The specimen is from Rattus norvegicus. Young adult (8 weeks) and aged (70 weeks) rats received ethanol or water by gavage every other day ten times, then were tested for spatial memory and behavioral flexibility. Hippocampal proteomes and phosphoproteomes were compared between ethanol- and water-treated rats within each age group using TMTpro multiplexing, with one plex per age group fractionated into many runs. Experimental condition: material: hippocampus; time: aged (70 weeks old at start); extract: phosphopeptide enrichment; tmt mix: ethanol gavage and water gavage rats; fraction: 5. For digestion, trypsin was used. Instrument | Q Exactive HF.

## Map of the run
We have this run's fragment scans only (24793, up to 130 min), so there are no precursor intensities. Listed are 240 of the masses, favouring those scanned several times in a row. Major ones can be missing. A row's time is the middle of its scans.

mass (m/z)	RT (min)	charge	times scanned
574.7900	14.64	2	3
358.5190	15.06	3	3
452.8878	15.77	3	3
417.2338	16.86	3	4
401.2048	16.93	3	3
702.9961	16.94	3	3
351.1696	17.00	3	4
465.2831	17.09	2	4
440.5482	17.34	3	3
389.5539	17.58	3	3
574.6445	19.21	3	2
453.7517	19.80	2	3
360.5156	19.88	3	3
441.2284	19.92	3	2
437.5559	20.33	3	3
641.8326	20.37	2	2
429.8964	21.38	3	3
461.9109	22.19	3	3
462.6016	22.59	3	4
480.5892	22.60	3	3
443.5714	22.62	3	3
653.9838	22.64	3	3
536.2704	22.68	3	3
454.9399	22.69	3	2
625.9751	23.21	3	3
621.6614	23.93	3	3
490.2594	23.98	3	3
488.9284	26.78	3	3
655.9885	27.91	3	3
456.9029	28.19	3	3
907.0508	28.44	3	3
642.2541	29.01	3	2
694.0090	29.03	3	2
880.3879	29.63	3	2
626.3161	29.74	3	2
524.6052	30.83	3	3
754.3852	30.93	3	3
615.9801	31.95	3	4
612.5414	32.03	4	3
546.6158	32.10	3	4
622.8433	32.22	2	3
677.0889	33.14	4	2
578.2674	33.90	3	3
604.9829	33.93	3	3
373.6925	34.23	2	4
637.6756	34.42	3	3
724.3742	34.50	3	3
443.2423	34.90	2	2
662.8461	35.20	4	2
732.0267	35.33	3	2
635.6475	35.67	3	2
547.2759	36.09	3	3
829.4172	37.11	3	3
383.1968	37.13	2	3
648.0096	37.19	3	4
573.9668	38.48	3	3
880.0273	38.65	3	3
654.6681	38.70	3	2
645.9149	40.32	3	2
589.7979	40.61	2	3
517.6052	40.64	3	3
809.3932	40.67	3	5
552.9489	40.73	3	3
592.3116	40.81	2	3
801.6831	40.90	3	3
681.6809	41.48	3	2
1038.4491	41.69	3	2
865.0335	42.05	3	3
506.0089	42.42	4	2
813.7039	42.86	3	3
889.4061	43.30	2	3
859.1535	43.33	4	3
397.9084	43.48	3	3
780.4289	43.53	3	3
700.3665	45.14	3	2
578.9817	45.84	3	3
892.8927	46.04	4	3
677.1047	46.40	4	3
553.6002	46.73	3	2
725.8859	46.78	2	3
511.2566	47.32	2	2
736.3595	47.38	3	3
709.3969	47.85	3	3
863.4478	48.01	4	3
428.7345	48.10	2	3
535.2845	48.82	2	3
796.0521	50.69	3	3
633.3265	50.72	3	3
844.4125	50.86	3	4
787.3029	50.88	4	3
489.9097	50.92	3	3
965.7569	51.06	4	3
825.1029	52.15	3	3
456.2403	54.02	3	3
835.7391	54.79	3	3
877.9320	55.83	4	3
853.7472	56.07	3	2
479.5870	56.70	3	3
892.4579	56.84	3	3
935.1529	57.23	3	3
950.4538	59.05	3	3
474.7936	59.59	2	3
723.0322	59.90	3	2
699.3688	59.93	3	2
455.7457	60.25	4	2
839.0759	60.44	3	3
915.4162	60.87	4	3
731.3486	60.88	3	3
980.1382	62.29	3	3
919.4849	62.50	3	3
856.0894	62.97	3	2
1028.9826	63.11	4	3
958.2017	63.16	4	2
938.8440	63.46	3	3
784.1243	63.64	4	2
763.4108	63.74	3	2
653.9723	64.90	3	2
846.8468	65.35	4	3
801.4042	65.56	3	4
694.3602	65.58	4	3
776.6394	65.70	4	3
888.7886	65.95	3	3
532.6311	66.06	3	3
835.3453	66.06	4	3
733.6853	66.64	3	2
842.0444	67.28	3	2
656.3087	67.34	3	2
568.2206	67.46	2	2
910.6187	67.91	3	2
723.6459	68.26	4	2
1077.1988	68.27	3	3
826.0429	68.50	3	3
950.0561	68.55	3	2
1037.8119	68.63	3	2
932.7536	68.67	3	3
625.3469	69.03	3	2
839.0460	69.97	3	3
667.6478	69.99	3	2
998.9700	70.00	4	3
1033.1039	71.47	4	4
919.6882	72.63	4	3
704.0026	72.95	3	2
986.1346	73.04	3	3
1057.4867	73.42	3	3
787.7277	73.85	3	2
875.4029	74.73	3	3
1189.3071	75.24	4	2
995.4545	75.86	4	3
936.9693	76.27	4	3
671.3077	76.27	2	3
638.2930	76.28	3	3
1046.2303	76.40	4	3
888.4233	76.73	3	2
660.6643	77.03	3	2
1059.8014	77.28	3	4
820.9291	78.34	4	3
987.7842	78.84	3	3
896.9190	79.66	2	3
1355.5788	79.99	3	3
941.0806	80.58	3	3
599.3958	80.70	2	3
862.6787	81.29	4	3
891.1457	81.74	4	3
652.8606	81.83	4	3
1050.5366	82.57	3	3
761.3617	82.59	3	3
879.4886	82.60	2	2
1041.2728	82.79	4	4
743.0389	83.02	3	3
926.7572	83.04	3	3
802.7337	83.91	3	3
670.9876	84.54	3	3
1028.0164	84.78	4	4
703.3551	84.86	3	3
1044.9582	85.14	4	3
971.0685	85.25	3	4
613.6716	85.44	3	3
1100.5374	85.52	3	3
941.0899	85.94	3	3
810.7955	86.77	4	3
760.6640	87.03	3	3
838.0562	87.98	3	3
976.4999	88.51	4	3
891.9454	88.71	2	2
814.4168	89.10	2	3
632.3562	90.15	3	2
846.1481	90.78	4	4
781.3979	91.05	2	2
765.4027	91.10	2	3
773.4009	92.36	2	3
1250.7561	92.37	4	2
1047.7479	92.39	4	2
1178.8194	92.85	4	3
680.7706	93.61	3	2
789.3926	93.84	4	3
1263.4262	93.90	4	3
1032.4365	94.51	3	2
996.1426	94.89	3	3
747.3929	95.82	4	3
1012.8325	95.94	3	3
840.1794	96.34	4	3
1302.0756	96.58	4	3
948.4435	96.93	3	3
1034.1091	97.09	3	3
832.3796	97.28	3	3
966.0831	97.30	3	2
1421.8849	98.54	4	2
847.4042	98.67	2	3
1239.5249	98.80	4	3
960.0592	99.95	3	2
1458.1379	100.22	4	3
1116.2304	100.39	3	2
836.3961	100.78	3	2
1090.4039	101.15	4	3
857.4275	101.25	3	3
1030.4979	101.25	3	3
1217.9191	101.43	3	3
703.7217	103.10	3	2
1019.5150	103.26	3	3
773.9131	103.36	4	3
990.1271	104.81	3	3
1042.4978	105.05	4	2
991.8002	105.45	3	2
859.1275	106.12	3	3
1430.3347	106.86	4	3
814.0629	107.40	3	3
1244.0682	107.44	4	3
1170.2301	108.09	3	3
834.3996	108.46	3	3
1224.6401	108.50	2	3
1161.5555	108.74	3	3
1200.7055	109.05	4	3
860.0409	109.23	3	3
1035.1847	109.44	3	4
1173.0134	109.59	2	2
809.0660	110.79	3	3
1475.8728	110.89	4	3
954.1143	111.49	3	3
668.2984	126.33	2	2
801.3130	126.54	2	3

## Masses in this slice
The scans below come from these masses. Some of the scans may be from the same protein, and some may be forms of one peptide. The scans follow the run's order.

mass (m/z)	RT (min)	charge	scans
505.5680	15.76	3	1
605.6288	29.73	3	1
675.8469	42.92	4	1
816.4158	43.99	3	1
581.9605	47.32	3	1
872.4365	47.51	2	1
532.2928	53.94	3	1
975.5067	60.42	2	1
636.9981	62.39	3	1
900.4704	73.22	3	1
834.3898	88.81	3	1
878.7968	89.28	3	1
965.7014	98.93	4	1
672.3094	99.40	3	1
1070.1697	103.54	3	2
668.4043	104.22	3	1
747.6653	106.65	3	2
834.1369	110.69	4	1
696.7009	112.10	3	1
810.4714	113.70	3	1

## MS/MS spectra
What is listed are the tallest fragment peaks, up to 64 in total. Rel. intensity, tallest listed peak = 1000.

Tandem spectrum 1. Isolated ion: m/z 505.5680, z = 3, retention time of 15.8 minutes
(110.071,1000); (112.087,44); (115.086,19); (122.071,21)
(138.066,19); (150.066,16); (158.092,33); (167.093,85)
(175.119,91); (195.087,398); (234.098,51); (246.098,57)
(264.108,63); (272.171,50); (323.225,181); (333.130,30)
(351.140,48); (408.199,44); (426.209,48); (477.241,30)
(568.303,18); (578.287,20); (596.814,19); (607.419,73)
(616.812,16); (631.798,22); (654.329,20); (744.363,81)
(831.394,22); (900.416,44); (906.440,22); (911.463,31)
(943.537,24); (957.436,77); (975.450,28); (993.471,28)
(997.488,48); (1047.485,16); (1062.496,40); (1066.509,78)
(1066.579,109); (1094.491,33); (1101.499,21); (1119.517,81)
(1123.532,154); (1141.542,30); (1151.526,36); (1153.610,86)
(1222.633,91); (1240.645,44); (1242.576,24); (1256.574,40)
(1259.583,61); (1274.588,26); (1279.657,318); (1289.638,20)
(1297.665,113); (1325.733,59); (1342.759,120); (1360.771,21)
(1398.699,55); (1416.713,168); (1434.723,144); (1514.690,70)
Possible peptides:
- (tmtpro)-HGSSPS(ph)TGASSR [0.45]
- (tmtpro)-HGSS(ph)PSTGASSR [0.40]
- (tmtpro)-HGSSPST(ph)GASSR [0.10]
- (tmtpro)-HGS(ph)SPSTGASSR [0.05]
The site of the modification is ambiguous.
From: F-box protein 41 (Fbxo41, A0A0G2K9A9)
Ions assigned for the leading candidate:
y1	175.119
y5	477.241
y6	578.287
y1-NH3	158.092
y8-H3PO4	744.363
y9-H3PO4	831.394
y11-H3PO4	975.450
b8-H3PO4	997.488
parent	1514.690
immonium H	110.071
immonium R-NH3	112.087

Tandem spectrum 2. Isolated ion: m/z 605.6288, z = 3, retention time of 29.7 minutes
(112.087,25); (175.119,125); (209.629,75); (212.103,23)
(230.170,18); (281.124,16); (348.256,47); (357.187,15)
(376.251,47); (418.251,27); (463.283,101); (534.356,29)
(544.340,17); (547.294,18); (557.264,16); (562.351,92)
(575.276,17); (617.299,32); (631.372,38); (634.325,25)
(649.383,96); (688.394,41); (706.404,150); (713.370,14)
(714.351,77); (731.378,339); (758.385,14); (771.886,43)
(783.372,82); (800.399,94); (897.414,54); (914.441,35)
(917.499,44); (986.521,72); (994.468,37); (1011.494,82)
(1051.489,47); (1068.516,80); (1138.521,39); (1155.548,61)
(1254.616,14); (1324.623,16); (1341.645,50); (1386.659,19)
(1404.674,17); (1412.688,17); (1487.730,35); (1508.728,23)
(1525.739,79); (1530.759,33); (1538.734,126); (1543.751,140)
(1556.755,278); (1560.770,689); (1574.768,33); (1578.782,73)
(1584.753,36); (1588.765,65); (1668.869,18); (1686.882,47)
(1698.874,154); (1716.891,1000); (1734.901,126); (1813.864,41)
Possible peptides:
- (tmtpro)-ASVSGPNS(ph)PSESRR [0.99]
From: RING-type E3 ubiquitin transferase (Mid2, A0A0G2JWJ3)
Ions assigned:
y1	175.119
y3	418.251
y3^2	209.629
y4	547.294
y5	634.325
y6	731.378
b1	376.251
b2	463.283
b3	562.351
b4	649.383
b5	706.404
b7	917.499
y5-NH3	617.299
y6-H2O	713.370
y6-NH3	714.351
y6-H2O^2	357.187
y7-H3PO4	800.399
y8-H3PO4	914.441
y9-H3PO4	1011.494
y10-H3PO4	1068.516
y11-H3PO4	1155.548
y12-H3PO4	1254.616
y13-H3PO4	1341.645
b3-H2O	544.340
b4-H2O	631.372
b5-H2O	688.394
b8-H3PO4	986.521
a1	348.256
a3	534.356
PSESR internal	557.264
immonium R-NH3	112.087

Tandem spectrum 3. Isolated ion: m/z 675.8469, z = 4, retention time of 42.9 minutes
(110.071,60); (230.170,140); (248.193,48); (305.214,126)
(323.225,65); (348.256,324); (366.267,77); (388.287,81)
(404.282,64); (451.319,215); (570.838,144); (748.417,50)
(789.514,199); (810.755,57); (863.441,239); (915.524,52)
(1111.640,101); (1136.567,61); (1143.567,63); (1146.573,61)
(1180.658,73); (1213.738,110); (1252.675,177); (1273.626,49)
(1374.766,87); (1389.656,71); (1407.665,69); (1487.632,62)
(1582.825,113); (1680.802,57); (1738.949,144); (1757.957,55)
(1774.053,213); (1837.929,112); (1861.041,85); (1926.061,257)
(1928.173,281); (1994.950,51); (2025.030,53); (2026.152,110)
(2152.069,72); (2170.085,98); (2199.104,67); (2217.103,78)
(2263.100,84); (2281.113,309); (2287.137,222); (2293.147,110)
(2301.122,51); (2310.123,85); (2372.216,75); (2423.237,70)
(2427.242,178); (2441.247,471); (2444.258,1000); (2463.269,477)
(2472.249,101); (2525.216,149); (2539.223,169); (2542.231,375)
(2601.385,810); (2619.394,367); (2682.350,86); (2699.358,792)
Possible peptides:
- (tmtpro)-VSGAEDGERS(ph)DSK(tmtpro)QDK(tmtpro) [0.75]
- (tmtpro)-VSGAEDGERSDS(ph)K(tmtpro)QDK(tmtpro) [0.15]
The site of the modification is ambiguous.
From: Somatostatin receptor type 2 (Sstr2, P30680)
Ions assigned for the leading candidate:
y1	451.319
y5	1213.738
y10	1837.929
b1	404.282
b5	748.417
b6	863.441
b11	1487.632
y15-H3PO4	2199.104
b11-H3PO4	1389.656
b15-H3PO4	2152.069
cleaved tag	305.214

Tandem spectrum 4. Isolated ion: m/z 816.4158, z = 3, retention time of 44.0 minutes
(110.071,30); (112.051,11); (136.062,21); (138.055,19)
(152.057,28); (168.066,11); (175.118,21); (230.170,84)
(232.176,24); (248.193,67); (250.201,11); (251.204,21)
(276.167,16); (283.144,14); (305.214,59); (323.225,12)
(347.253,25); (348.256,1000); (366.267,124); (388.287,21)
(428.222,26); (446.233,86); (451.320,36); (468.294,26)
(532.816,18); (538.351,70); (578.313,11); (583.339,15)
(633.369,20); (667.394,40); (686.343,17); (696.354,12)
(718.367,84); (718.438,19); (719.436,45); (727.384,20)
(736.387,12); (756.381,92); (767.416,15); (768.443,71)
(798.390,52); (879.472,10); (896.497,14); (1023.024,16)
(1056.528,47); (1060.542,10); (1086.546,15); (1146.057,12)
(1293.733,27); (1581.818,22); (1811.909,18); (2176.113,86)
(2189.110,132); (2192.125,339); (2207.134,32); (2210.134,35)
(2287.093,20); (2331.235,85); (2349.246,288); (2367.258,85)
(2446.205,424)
Possible peptides:
- (tmtpro)-K(tmtpro)ES(ph)ETQC(cam)QTESK(tmtpro) [0.90]
From: Eukaryotic translation initiation factor 2-alpha kinase 3 (Eif2ak3, Q9Z1Z1)
Ions assigned:
y1	451.320
y2	538.351
y3	667.394
y4	768.443
y5	896.497
y6	1056.528
b6^2	696.354
y5-NH3	879.472
b3-H3PO4^2	468.294
b4-H3PO4^2	532.816
b5-H3PO4^2	583.339
b6-H3PO4	1293.733
b7-H3PO4^2	727.384
b8-H3PO4	1581.818
b10-H3PO4	1811.909
cleaved tag	305.214

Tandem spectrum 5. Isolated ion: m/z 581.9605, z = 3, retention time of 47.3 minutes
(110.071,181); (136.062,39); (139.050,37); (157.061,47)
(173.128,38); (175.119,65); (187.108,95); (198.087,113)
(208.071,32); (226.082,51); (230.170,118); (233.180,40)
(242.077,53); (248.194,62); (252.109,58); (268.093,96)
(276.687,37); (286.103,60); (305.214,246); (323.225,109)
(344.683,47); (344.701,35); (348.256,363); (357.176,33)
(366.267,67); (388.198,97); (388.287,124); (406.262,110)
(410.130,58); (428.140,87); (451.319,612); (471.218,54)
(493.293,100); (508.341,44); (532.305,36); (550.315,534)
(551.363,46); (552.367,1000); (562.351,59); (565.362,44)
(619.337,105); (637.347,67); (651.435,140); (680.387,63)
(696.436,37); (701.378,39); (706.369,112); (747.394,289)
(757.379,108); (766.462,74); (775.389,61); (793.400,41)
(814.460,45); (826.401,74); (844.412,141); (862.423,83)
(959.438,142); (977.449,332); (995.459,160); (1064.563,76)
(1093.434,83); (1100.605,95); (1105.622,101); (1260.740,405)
Possible peptides:
- (tmtpro)-TSGSS(ph)SSDVTK(tmtpro) [0.60]
- (tmtpro)-TSGSSS(ph)SDVTK(tmtpro) [0.25]
- (tmtpro)-TSGSSSS(ph)DVTK(tmtpro) [0.10]
The site of the modification is ambiguous.
From: Sperm antigen with calponin homology and coiled-coil domains 1 (Specc1, A0A0G2K5D7)
Ions assigned for the leading candidate:
y1	451.319
y2	552.367
y2^2	276.687
y3	651.435
y4	766.462
b1	406.262
b2	493.293
b3	550.315
b4	637.347
b8	1093.434
b3-H2O	532.305
b4-H2O	619.337
b5-H3PO4	706.369
b6-H3PO4	793.400
b8-H3PO4	995.459
cleaved tag	305.214

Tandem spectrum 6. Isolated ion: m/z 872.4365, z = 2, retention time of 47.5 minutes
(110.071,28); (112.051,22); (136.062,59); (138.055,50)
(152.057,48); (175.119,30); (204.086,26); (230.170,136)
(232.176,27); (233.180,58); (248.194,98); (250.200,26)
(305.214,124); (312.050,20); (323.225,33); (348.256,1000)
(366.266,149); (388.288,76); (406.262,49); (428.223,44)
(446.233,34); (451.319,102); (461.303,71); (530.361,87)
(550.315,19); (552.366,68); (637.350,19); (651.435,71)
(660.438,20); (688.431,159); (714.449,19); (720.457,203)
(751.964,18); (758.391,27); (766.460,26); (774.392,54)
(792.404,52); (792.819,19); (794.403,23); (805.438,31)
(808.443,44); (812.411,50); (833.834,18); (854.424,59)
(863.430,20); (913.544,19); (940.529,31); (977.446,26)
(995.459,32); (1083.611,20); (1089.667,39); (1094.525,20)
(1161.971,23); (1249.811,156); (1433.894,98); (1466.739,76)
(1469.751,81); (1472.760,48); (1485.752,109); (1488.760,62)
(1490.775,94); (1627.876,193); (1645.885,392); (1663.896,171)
Possible peptides:
- (tmtpro)-TSGSS(ph)SSDVTK(tmtpro) [0.80]
From: Sperm antigen with calponin homology and coiled-coil domains 1 (Specc1, A0A0G2K5D7), if the peptide is right
Ions assigned:
y1	451.319
y2	552.366
y3	651.435
y4	766.460
y6	940.529
b1	406.262
b3	550.315
b4	637.350
b8-H3PO4	995.459
b9-H3PO4	1094.525
parent-H2O^2	863.430
cleaved tag	305.214

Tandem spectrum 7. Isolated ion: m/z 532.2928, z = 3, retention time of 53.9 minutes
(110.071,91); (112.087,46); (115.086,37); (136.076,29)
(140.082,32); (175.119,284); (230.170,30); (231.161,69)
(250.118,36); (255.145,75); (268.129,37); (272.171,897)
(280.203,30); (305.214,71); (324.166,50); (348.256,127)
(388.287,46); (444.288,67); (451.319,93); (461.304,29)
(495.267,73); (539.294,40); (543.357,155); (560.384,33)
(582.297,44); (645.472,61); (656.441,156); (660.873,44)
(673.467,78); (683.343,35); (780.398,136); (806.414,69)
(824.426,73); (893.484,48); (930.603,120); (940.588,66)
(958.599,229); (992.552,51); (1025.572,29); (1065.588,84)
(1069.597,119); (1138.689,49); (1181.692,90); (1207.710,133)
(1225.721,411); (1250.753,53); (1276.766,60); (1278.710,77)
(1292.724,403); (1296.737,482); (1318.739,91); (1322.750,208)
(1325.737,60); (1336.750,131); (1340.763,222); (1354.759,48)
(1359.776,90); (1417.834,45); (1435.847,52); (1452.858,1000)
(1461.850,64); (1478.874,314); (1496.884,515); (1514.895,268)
Possible peptides:
- (tmtpro)-RVLPTSPTS(ph)PR [0.95]
From: SH3 and multiple ankyrin repeat domains protein 1 (Shank1, Q9WV48)
Ions assigned:
y1	175.119
y2	272.171
b1^2	231.161
b2	560.384
b3	673.467
b6	958.599
y2-NH3	255.145
y5-H3PO4	539.294
y8-H3PO4	824.426
b2-NH3	543.357
b3-NH3	656.441
b6-H2O	940.588
b8-H2O	1138.689
b9-H3PO4	1225.721
a3	645.472
a6	930.603
immonium R-NH3	112.087
cleaved tag	305.214

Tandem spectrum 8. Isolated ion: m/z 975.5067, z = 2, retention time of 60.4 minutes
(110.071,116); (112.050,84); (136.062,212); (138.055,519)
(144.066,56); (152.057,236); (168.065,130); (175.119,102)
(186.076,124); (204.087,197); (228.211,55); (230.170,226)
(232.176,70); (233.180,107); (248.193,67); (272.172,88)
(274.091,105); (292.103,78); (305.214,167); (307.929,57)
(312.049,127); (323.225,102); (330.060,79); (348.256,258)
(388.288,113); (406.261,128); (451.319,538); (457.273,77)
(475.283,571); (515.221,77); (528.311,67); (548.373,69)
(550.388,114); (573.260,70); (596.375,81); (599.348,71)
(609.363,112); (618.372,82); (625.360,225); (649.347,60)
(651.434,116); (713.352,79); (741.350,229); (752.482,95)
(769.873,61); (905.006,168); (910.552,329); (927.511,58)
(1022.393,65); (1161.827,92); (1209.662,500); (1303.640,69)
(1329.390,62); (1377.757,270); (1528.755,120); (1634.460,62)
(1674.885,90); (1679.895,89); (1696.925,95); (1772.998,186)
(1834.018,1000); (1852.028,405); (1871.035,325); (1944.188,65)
Possible peptides:
- (tmtpro)-TS(ph)PAPSDSATTVK(tmtpro) [0.99]
From: Sperm antigen with calponin homology and coiled-coil domains 1 (Specc1, A0A0G2K5D7)
Ions assigned:
y1	451.319
y2	550.388
y3	651.434
y4	752.482
y6	910.552
y9	1209.662
y11	1377.757
b1	406.261
b2	573.260
b4	741.350
b2-H3PO4	475.283
a4	713.352
cleaved tag	305.214

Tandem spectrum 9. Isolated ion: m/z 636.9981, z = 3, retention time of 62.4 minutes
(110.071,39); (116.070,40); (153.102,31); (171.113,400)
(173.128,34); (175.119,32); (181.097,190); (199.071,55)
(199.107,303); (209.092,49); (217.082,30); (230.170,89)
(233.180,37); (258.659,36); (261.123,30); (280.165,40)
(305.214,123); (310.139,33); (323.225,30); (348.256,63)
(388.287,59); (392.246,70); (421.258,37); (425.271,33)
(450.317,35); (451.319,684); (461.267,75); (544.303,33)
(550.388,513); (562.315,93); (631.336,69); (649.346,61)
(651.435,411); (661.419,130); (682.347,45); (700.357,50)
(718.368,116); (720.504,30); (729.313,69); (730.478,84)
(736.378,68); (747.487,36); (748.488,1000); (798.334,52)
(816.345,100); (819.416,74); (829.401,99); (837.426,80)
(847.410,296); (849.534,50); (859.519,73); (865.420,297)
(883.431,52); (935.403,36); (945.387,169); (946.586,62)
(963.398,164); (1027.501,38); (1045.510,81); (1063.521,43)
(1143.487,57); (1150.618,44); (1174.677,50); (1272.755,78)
Possible peptides:
- (tmtpro)-SS(ph)TSSEPTPTVK(tmtpro) [0.75]
- (tmtpro)-SST(ph)SSEPTPTVK(tmtpro) [0.15]
- (tmtpro)-SSTS(ph)SEPTPTVK(tmtpro) [0.05]
The site of the modification is ambiguous.
From: Cytospin-A (Specc1l, Q2KN99)
Ions assigned for the leading candidate:
y1	451.319
y2	550.388
y3	651.435
y4	748.488
y5	849.534
y5^2	425.271
y6	946.586
b1	392.246
b6	963.398
y4-H2O	730.478
b2-H3PO4	461.267
b3-H3PO4	562.315
b4-H3PO4	649.346
b4-H2O	729.313
b5-H3PO4	736.378
b5-H2O	816.345
b6-H3PO4	865.420
b6-H2O	945.387
b8-H3PO4	1063.521
b8-H2O	1143.487
a6	935.403
PT-CO internal	171.113
PT-H2O internal	181.097
SE-H2O internal	199.071
PT internal	199.107
SE internal	217.082
cleaved tag	305.214

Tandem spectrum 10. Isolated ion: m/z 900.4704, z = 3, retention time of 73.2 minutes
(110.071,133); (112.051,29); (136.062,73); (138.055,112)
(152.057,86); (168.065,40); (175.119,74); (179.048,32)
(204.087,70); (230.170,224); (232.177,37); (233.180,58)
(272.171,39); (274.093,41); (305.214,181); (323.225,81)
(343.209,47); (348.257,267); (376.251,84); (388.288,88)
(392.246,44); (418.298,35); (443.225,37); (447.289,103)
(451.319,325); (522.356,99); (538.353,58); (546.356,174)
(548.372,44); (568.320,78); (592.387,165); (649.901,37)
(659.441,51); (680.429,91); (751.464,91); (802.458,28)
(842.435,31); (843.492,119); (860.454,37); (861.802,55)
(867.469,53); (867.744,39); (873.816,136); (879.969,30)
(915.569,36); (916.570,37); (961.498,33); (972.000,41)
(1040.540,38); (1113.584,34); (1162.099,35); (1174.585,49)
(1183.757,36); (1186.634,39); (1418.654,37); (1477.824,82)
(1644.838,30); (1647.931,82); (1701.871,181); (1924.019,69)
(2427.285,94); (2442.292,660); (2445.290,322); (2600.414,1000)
Possible peptides:
- (tmtpro)-AAVLS(ph)DSEDEDK(tmtpro)ASAAK(tmtpro) [0.95]
From: Protein IWS1 homolog (Iws1, Q3SWT4)
Ions assigned:
y1	451.319
y2	522.356
y4	680.429
y5	751.464
y6	1183.757
y6^2	592.387
y7^2	649.901
y11^2	879.969
b1	376.251
b2	447.289
b3	546.356
b4	659.441
y13-H3PO4^2	972.000
y16-H3PO4^2	1113.584
b6-H3PO4	843.492
b9-H3PO4	1174.585
b11-H3PO4	1418.654
b13-H3PO4^2	961.498
b15-H3PO4^2	1040.540
a1	348.257
cleaved tag	305.214

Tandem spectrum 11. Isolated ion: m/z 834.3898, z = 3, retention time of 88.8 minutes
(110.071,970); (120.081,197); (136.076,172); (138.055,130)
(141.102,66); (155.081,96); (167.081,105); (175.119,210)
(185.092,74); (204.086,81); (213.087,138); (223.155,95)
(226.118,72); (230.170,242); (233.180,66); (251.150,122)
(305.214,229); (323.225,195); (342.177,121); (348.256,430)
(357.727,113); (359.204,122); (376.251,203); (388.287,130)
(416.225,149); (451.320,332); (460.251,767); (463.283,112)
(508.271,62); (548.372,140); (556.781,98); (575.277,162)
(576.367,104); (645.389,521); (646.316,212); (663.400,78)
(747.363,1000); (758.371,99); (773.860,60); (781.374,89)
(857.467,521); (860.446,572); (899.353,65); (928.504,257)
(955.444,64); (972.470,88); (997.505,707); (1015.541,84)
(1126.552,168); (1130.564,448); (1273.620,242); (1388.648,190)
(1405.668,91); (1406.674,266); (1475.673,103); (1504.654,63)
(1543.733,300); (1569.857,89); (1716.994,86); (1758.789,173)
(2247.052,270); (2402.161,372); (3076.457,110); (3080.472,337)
Possible peptides:
- (tmtpro)-ASLS(ph)PDASDFEHITADTPSR [0.99]
From: Sperm antigen with calponin homology and coiled-coil domains 1 (Specc1, A0A0G2K5D7)
Ions assigned:
y1	175.119
y3	359.204
y4	460.251
y5	575.277
y6	646.316
y7	747.363
y8	860.446
y9	997.505
y10	1126.552
y11	1273.620
y12	1388.648
y13	1475.673
y14^2	773.860
y16	1758.789
b1	376.251
b2	463.283
b3	576.367
b6	955.444
b11	1504.654
y3-NH3	342.177
b4-H3PO4	645.389
b6-H3PO4	857.467
b7-H3PO4	928.504
b8-H3PO4	1015.541
b9-H3PO4	1130.564
b11-H3PO4	1406.674
b12-H3PO4	1543.733
b16-H3PO4^2	972.470
a1	348.256
a3	548.372
PS-H2O internal	167.081
PS internal	185.092
PD internal	213.087
HI-CO internal	223.155
HI internal	251.150
immonium H	110.071
immonium F	120.081
cleaved tag	305.214

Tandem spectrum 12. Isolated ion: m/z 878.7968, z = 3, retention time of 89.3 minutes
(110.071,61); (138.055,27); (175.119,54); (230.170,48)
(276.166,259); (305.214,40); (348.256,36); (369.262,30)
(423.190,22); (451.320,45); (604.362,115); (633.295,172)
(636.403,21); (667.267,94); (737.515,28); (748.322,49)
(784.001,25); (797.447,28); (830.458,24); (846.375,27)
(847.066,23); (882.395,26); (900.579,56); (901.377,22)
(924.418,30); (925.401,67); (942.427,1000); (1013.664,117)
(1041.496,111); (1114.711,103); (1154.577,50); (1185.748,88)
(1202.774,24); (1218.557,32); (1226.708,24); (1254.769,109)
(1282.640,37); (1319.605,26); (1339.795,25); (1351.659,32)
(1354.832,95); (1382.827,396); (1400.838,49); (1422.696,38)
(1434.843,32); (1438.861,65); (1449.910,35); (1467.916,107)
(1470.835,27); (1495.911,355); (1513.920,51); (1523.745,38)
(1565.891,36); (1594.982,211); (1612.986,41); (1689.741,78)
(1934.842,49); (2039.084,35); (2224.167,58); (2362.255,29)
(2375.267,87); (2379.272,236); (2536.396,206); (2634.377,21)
Possible peptides:
- (tmtpro)-K(tmtpro)YLTAS(ph)QLVPPDNQDTR [0.99]
From: Phosphatidylinositol 4-kinase alpha (Pi4ka, O08662)
Ions assigned:
y1	175.119
y2	276.166
y5	633.295
y6	748.322
y7^2	423.190
y8	942.427
y9	1041.496
y10	1154.577
y11	1282.640
b1	737.515
b1^2	369.262
b2	900.579
b3	1013.664
b4	1114.711
b5	1185.748
b8^2	797.447
y8-H2O	924.418
y8-NH3	925.401
y12-H3PO4	1351.659
y13-H3PO4	1422.696
y14-H3PO4	1523.745
b6-H3PO4	1254.769
b7-H3PO4	1382.827
b8-H3PO4	1495.911
b9-H3PO4	1594.982
parent	2634.377
PPDNQD internal	667.267
cleaved tag	305.214

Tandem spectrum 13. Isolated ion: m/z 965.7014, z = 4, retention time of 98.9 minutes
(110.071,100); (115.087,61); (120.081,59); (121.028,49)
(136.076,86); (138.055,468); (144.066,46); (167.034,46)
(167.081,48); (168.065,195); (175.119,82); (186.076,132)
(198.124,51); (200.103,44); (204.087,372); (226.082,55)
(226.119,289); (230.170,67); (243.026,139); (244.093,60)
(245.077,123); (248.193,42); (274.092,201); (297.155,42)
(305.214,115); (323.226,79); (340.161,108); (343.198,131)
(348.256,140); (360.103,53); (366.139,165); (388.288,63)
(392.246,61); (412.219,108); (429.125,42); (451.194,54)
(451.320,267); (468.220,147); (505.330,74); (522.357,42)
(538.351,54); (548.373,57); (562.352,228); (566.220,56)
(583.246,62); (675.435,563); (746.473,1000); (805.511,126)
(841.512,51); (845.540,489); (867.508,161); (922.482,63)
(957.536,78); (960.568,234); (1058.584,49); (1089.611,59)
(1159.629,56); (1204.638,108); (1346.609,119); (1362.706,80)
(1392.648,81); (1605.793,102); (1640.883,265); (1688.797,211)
Possible peptides:
- (tmtpro)-SLGLAVDEDSAQDPQNQPQASQDQNSHALS(ph)PQV isolated at M+1 [0.85]
From: Zinc finger protein 592 (Predicted) (Zfp592, A6JCE7)
Ions assigned:
y3	343.198
b1	392.246
b2	505.330
b3	562.352
b4	675.435
b5	746.473
b6	845.540
b7	960.568
b8	1089.611
b9	1204.638
b11	1362.706
b13	1605.793
y4-H3PO4	412.219
y8-NH3^2	451.194
y13-H3PO4	1392.648
y16-H3PO4	1688.797
PQ-CO internal	198.124
AQ internal	200.103
PQ internal	226.119
QD internal	244.093
DE internal	245.077
PQA internal	297.155
PQN internal	340.161
DED internal	360.103
PQNQ internal	468.220
immonium H	110.071
cleaved tag	305.214

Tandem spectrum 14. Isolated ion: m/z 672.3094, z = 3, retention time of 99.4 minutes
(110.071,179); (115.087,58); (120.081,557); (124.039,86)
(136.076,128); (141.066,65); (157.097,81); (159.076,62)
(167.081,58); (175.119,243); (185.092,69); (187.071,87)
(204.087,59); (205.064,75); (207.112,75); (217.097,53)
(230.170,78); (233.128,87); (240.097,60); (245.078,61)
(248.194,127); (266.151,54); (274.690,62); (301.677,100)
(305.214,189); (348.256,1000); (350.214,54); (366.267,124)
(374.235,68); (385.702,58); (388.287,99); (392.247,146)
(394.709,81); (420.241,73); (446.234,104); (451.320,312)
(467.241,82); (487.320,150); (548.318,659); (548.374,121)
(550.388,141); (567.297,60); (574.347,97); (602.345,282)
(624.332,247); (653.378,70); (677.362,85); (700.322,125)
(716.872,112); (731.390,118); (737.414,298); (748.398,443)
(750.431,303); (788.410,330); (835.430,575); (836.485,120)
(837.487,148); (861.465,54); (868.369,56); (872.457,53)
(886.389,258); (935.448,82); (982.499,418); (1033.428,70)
Possible peptides:
- (tmtpro)-S(ph)IDEGM(ox)FSAEPYLR [0.99]
From: SH3 and multiple ankyrin repeat domains protein 1 (Shank1, Q9WV48)
Ions assigned:
y1	175.119
y4	548.318
y5	677.362
y6	748.398
y7	835.430
y8	982.499
b3	700.322
b5	886.389
b6	1033.428
y4-NH3^2	266.151
b2-H3PO4	487.320
b3-H3PO4	602.345
b4-H3PO4	731.390
b5-H3PO4	788.410
b5-H2O	868.369
b6-H3PO4	935.448
SA-H2O internal	141.066
SA internal	159.076
EG internal	187.071
GM(ox) internal	205.064
DE internal	245.078
immonium F	120.081
immonium Y	136.076
cleaved tag	305.214

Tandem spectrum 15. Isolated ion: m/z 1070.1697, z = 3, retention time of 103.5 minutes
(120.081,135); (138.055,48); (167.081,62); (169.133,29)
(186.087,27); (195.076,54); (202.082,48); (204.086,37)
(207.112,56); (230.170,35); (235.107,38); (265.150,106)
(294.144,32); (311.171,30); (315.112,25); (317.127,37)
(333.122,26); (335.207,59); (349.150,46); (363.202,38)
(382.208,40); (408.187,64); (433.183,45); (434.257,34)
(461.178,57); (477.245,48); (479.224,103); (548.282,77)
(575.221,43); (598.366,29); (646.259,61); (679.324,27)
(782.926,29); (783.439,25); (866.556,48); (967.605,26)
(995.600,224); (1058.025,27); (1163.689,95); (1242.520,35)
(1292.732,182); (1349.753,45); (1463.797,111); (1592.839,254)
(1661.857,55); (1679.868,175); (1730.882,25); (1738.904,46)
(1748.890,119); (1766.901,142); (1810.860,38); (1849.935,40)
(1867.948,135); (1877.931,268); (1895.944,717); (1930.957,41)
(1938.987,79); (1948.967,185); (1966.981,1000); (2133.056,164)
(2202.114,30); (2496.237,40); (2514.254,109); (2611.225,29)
Possible peptides:
- (tmtpro)-EK(tmtpro)EPAEGNESSEAPS(ph)PVNAMNSFV [0.90]
- (tmtpro)-EK(tmtpro)EPAEGNESSEAPSPVNAMNS(ph)FV [0.05]
The site of the modification is ambiguous.
From: Neuronal cell adhesion molecule (Nrcam, P97686)
Ions assigned for the leading candidate:
y11	1242.520
b1	434.257
b2	866.556
b3	995.600
b5	1163.689
b6	1292.732
b7	1349.753
b8	1463.797
b9	1592.839
b10	1679.868
b11	1766.901
b12	1895.944
b13	1966.981
b10-H2O	1661.857
b11-H2O	1748.890
b12-H2O	1877.931
b13-H2O	1948.967
b15-H3PO4	2133.056
b19-H3PO4	2514.254
a3	967.605
a11	1738.904
a12	1867.948
a13	1938.987
NA internal	186.087
NS internal	202.082
SF-CO internal	207.112
SF internal	235.107
PVN internal	311.171
MNS-H2O internal	315.112
NAM internal	317.127
MNS internal	333.122
NSF internal	349.150
PVNA internal	382.208
PS(ph)PV internal	461.178
PS(ph)PVN internal	575.221
PS(ph)PVNA internal	646.259
immonium F	120.081

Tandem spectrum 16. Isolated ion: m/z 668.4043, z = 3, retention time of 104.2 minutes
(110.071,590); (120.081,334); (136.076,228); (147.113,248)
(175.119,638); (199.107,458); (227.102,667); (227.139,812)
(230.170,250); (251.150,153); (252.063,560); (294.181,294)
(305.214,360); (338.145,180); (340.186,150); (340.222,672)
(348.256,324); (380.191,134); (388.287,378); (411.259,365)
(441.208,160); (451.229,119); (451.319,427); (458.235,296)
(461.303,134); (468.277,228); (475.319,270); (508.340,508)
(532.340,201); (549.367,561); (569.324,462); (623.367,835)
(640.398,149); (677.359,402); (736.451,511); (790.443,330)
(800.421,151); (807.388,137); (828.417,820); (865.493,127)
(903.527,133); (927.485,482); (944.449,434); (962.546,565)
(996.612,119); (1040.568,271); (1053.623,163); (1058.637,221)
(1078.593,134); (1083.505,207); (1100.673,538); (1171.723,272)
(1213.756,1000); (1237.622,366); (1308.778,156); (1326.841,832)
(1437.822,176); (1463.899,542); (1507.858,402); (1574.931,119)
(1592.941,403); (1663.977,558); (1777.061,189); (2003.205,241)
Possible peptides:
- (ac)-ALLAEHLLK(tmtpro)PLPADR [0.98]
From: Glycolipid transfer protein (GLTP, B0BNM9)
Ions assigned:
y1	175.119
y4	458.235
y7	1100.673
y8	1213.756
y9	1326.841
y10	1463.899
y11	1592.941
y12	1663.977
y13	1777.061
b2	227.139
b3	340.222
b4	411.259
b6	677.359
b7	790.443
b8	903.527
y4-NH3	441.208
y11-H2O	1574.931
parent	2003.205
AEH internal	338.145
EHL internal	380.191
LAEH internal	451.229
immonium H	110.071
cleaved tag	305.214

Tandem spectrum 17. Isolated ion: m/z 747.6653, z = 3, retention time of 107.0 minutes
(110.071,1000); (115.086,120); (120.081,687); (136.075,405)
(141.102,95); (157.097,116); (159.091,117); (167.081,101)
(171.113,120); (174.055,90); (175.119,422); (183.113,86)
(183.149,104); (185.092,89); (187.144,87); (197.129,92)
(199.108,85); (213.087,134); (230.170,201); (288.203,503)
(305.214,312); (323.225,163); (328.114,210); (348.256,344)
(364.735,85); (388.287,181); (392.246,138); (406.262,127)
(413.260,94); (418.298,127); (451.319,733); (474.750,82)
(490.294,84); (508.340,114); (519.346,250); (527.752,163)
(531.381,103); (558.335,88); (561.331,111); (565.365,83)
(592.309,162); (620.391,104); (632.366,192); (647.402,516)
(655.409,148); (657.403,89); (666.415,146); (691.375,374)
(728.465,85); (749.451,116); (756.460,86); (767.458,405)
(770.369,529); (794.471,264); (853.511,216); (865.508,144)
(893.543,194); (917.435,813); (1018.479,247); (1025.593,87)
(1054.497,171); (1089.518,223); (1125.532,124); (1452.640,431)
Possible peptides:
- (tmtpro)-SMS(ph)VPDDAHFSMMVFR [0.98]
From: SH3 and multiple ankyrin repeat domains protein 1 (Shank1, Q9WV48)
Ions assigned:
y1	175.119
y6	770.369
y7	917.435
y8	1054.497
y8^2	527.752
y9	1125.532
y12	1452.640
b1	392.246
b3-H3PO4	592.309
b4-H3PO4	691.375
b7-H3PO4	1018.479
b8-H3PO4	1089.518
PDD internal	328.114
immonium H	110.071
immonium F	120.081
cleaved tag	305.214

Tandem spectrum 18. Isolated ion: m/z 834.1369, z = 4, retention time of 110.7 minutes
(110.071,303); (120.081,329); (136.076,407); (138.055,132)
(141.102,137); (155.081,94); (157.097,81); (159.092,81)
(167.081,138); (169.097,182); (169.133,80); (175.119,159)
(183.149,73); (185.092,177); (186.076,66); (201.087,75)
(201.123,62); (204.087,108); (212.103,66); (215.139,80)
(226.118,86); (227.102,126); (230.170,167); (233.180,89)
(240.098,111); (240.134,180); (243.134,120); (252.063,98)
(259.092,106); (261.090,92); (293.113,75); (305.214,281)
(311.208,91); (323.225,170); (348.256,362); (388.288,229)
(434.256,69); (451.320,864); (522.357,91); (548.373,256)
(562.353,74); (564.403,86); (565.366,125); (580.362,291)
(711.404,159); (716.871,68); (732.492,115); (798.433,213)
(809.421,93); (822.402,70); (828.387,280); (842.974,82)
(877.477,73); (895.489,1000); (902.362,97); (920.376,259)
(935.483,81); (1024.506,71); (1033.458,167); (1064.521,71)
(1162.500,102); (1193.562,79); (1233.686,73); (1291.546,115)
Possible peptides:
- (tmtpro)-SMT(ph)SELEEMEYEQQPAAVPSMEK(tmtpro) isolated at M+1 [0.55]
- (tmtpro)-SMTS(ph)ELEEMEYEQQPAAVPSMEK(tmtpro) isolated at M+1 [0.20]
- (tmtpro)-S(ph)MTSELEEMEYEQQPAAVPSMEK(tmtpro) isolated at M+1 [0.15]
The site of the modification is ambiguous.
From: a variant or close relative of SH3 and multiple ankyrin repeat domains protein 1 (Shank1, Q9WV48)
Ions assigned for the leading candidate:
y1	451.320
y2	580.362
y3	711.404
y4	798.433
y5	895.489
y9	1233.686
b5	920.376
b6	1033.458
b7	1162.500
b8	1291.546
y2-H2O	562.353
y5-H2O	877.477
b5-H3PO4	822.402
b5-H2O	902.362
b6-H3PO4	935.483
b7-H3PO4	1064.521
b8-H3PO4	1193.562
PA-CO internal	141.102
PS-CO internal	157.097
PS-H2O internal	167.081
PA internal	169.097
PS internal	185.092
EL-CO internal	215.139
QP internal	226.118
PAA internal	240.134
EL internal	243.134
EE internal	259.092
EM internal	261.090
EY internal	293.113
immonium Y	136.076
cleaved tag	305.214

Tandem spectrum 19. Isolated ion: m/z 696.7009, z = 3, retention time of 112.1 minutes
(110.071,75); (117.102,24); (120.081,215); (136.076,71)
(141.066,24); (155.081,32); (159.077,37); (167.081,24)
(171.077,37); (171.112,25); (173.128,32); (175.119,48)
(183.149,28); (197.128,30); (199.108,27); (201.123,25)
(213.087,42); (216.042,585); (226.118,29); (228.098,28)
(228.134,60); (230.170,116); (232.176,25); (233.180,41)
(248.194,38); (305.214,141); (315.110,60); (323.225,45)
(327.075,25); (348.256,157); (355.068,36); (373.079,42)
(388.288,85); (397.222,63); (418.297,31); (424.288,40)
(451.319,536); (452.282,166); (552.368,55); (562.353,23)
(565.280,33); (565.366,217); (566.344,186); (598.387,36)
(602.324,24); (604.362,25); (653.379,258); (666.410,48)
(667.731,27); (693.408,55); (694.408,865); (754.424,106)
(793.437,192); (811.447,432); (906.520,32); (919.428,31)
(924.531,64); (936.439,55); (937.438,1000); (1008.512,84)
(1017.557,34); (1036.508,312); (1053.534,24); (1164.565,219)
Possible peptides:
- (tmtpro)-FLEY(ph)VQLGTSDK(tmtpro) [0.99]
From: SH3 and multiple ankyrin repeat domains protein 1 (Shank1, Q9WV48)
Ions assigned:
y1	451.319
y2	566.344
y3	653.379
y4	754.424
y5	811.447
y6	924.531
b1	452.282
b2	565.366
b3	694.408
b4	937.438
b5	1036.508
b6	1164.565
y5-H2O	793.437
y5-H2O^2	397.222
y6-H2O	906.520
b4-H2O	919.428
a1	424.288
a3	666.410
a5	1008.512
GT-H2O internal	141.066
GT internal	159.077
LG internal	171.112
VQ internal	228.134
EY(ph)-H2O internal	355.068
EY(ph) internal	373.079
immonium F	120.081
immonium Y	136.076
immonium Y(ph)	216.042
cleaved tag	305.214

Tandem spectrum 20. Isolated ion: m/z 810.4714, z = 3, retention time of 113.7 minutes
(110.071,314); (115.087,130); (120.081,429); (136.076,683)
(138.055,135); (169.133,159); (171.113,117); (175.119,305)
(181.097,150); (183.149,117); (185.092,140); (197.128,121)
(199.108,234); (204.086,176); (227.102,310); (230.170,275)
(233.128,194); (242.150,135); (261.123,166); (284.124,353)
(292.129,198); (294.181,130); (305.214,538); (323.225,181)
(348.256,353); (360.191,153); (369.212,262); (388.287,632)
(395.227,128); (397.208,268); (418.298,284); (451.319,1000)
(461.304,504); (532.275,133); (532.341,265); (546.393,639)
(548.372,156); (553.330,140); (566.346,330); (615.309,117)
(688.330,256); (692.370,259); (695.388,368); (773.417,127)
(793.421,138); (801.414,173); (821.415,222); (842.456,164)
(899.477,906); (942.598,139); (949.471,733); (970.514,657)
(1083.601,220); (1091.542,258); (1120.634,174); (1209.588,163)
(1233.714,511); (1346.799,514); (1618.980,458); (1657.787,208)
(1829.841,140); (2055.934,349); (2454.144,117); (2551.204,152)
Possible peptides:
- LK(tmtpro)PEGLYQLLAGFEDK(tmtpro) [0.99]
From: Inosine triphosphate pyrophosphatase (Itpa, D3ZW55)
Ions assigned:
y1	451.319
y2	566.346
y3	695.388
y4	842.456
y5	899.477
y6	970.514
y7	1083.601
b2	546.393
b6	942.598
b7^2	553.330
b8	1233.714
b9	1346.799
LAG internal	242.150
PEG internal	284.124
PEGL internal	397.208
PEGLYQ internal	688.330
immonium F	120.081
immonium Y	136.076
cleaved tag	305.214

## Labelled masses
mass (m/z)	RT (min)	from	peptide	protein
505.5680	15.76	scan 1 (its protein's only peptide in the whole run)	(tmtpro)-HGSSPS(ph)TGASSR (site uncertain)	Fbxo41 (rests on one peptide)
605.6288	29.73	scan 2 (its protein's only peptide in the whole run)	(tmtpro)-ASVSGPNS(ph)PSESRR	Mid2 (rests on one peptide)
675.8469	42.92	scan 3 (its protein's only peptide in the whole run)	(tmtpro)-VSGAEDGERS(ph)DSK(tmtpro)QDK(tmtpro) (site uncertain)	Sstr2 (rests on one peptide)
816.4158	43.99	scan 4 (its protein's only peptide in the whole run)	(tmtpro)-K(tmtpro)ES(ph)ETQC(cam)QTESK(tmtpro)	Eif2ak3 (rests on one peptide)
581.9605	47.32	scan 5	(tmtpro)-TSGSS(ph)SSDVTK(tmtpro) (site uncertain)	Specc1
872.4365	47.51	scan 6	(tmtpro)-TSGSS(ph)SSDVTK(tmtpro) (uncertain)	Specc1, if the peptide is right
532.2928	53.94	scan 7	(tmtpro)-RVLPTSPTS(ph)PR	Shank1
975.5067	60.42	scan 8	(tmtpro)-TS(ph)PAPSDSATTVK(tmtpro)	Specc1
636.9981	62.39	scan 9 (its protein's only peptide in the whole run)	(tmtpro)-SS(ph)TSSEPTPTVK(tmtpro) (site uncertain)	Specc1l (rests on one peptide)
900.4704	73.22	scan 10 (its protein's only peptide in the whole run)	(tmtpro)-AAVLS(ph)DSEDEDK(tmtpro)ASAAK(tmtpro)	Iws1 (rests on one peptide)
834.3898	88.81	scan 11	(tmtpro)-ASLS(ph)PDASDFEHITADTPSR	Specc1
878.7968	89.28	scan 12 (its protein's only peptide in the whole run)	(tmtpro)-K(tmtpro)YLTAS(ph)QLVPPDNQDTR	Pi4ka (rests on one peptide)
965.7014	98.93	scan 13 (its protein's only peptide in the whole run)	(tmtpro)-SLGLAVDEDSAQDPQNQPQASQDQNSHALS(ph)PQV isolated at M+1	Zfp592 (rests on one peptide)
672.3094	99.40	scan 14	(tmtpro)-S(ph)IDEGM(ox)FSAEPYLR	Shank1
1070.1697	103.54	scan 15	(tmtpro)-EK(tmtpro)EPAEGNESSEAPS(ph)PVNAMNSFV (site uncertain)	Nrcam
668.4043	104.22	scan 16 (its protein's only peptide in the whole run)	(ac)-ALLAEHLLK(tmtpro)PLPADR	GLTP (rests on one peptide)
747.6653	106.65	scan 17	(tmtpro)-SMS(ph)VPDDAHFSMMVFR	Shank1
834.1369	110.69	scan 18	(tmtpro)-SMT(ph)SELEEMEYEQQPAAVPSMEK(tmtpro) isolated at M+1 (site uncertain)	a variant or close relative of Shank1
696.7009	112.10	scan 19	(tmtpro)-FLEY(ph)VQLGTSDK(tmtpro)	Shank1
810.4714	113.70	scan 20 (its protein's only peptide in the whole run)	LK(tmtpro)PEGLYQLLAGFEDK(tmtpro)	Itpa (rests on one peptide)

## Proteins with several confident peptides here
- Scans 5, 8 and 11: 3 peptides of Sperm antigen with calponin homology and coiled-coil domains 1 (Specc1, A0A0G2K5D7). These scans cover residues 310-340 and 800-812 of its 1058 residues. Scan 6 may belong here too.
- Scans 7, 14, 17, 18 and 19: 5 peptides of SH3 and multiple ankyrin repeat domains protein 1 (Shank1, Q9WV48) or of its close relatives.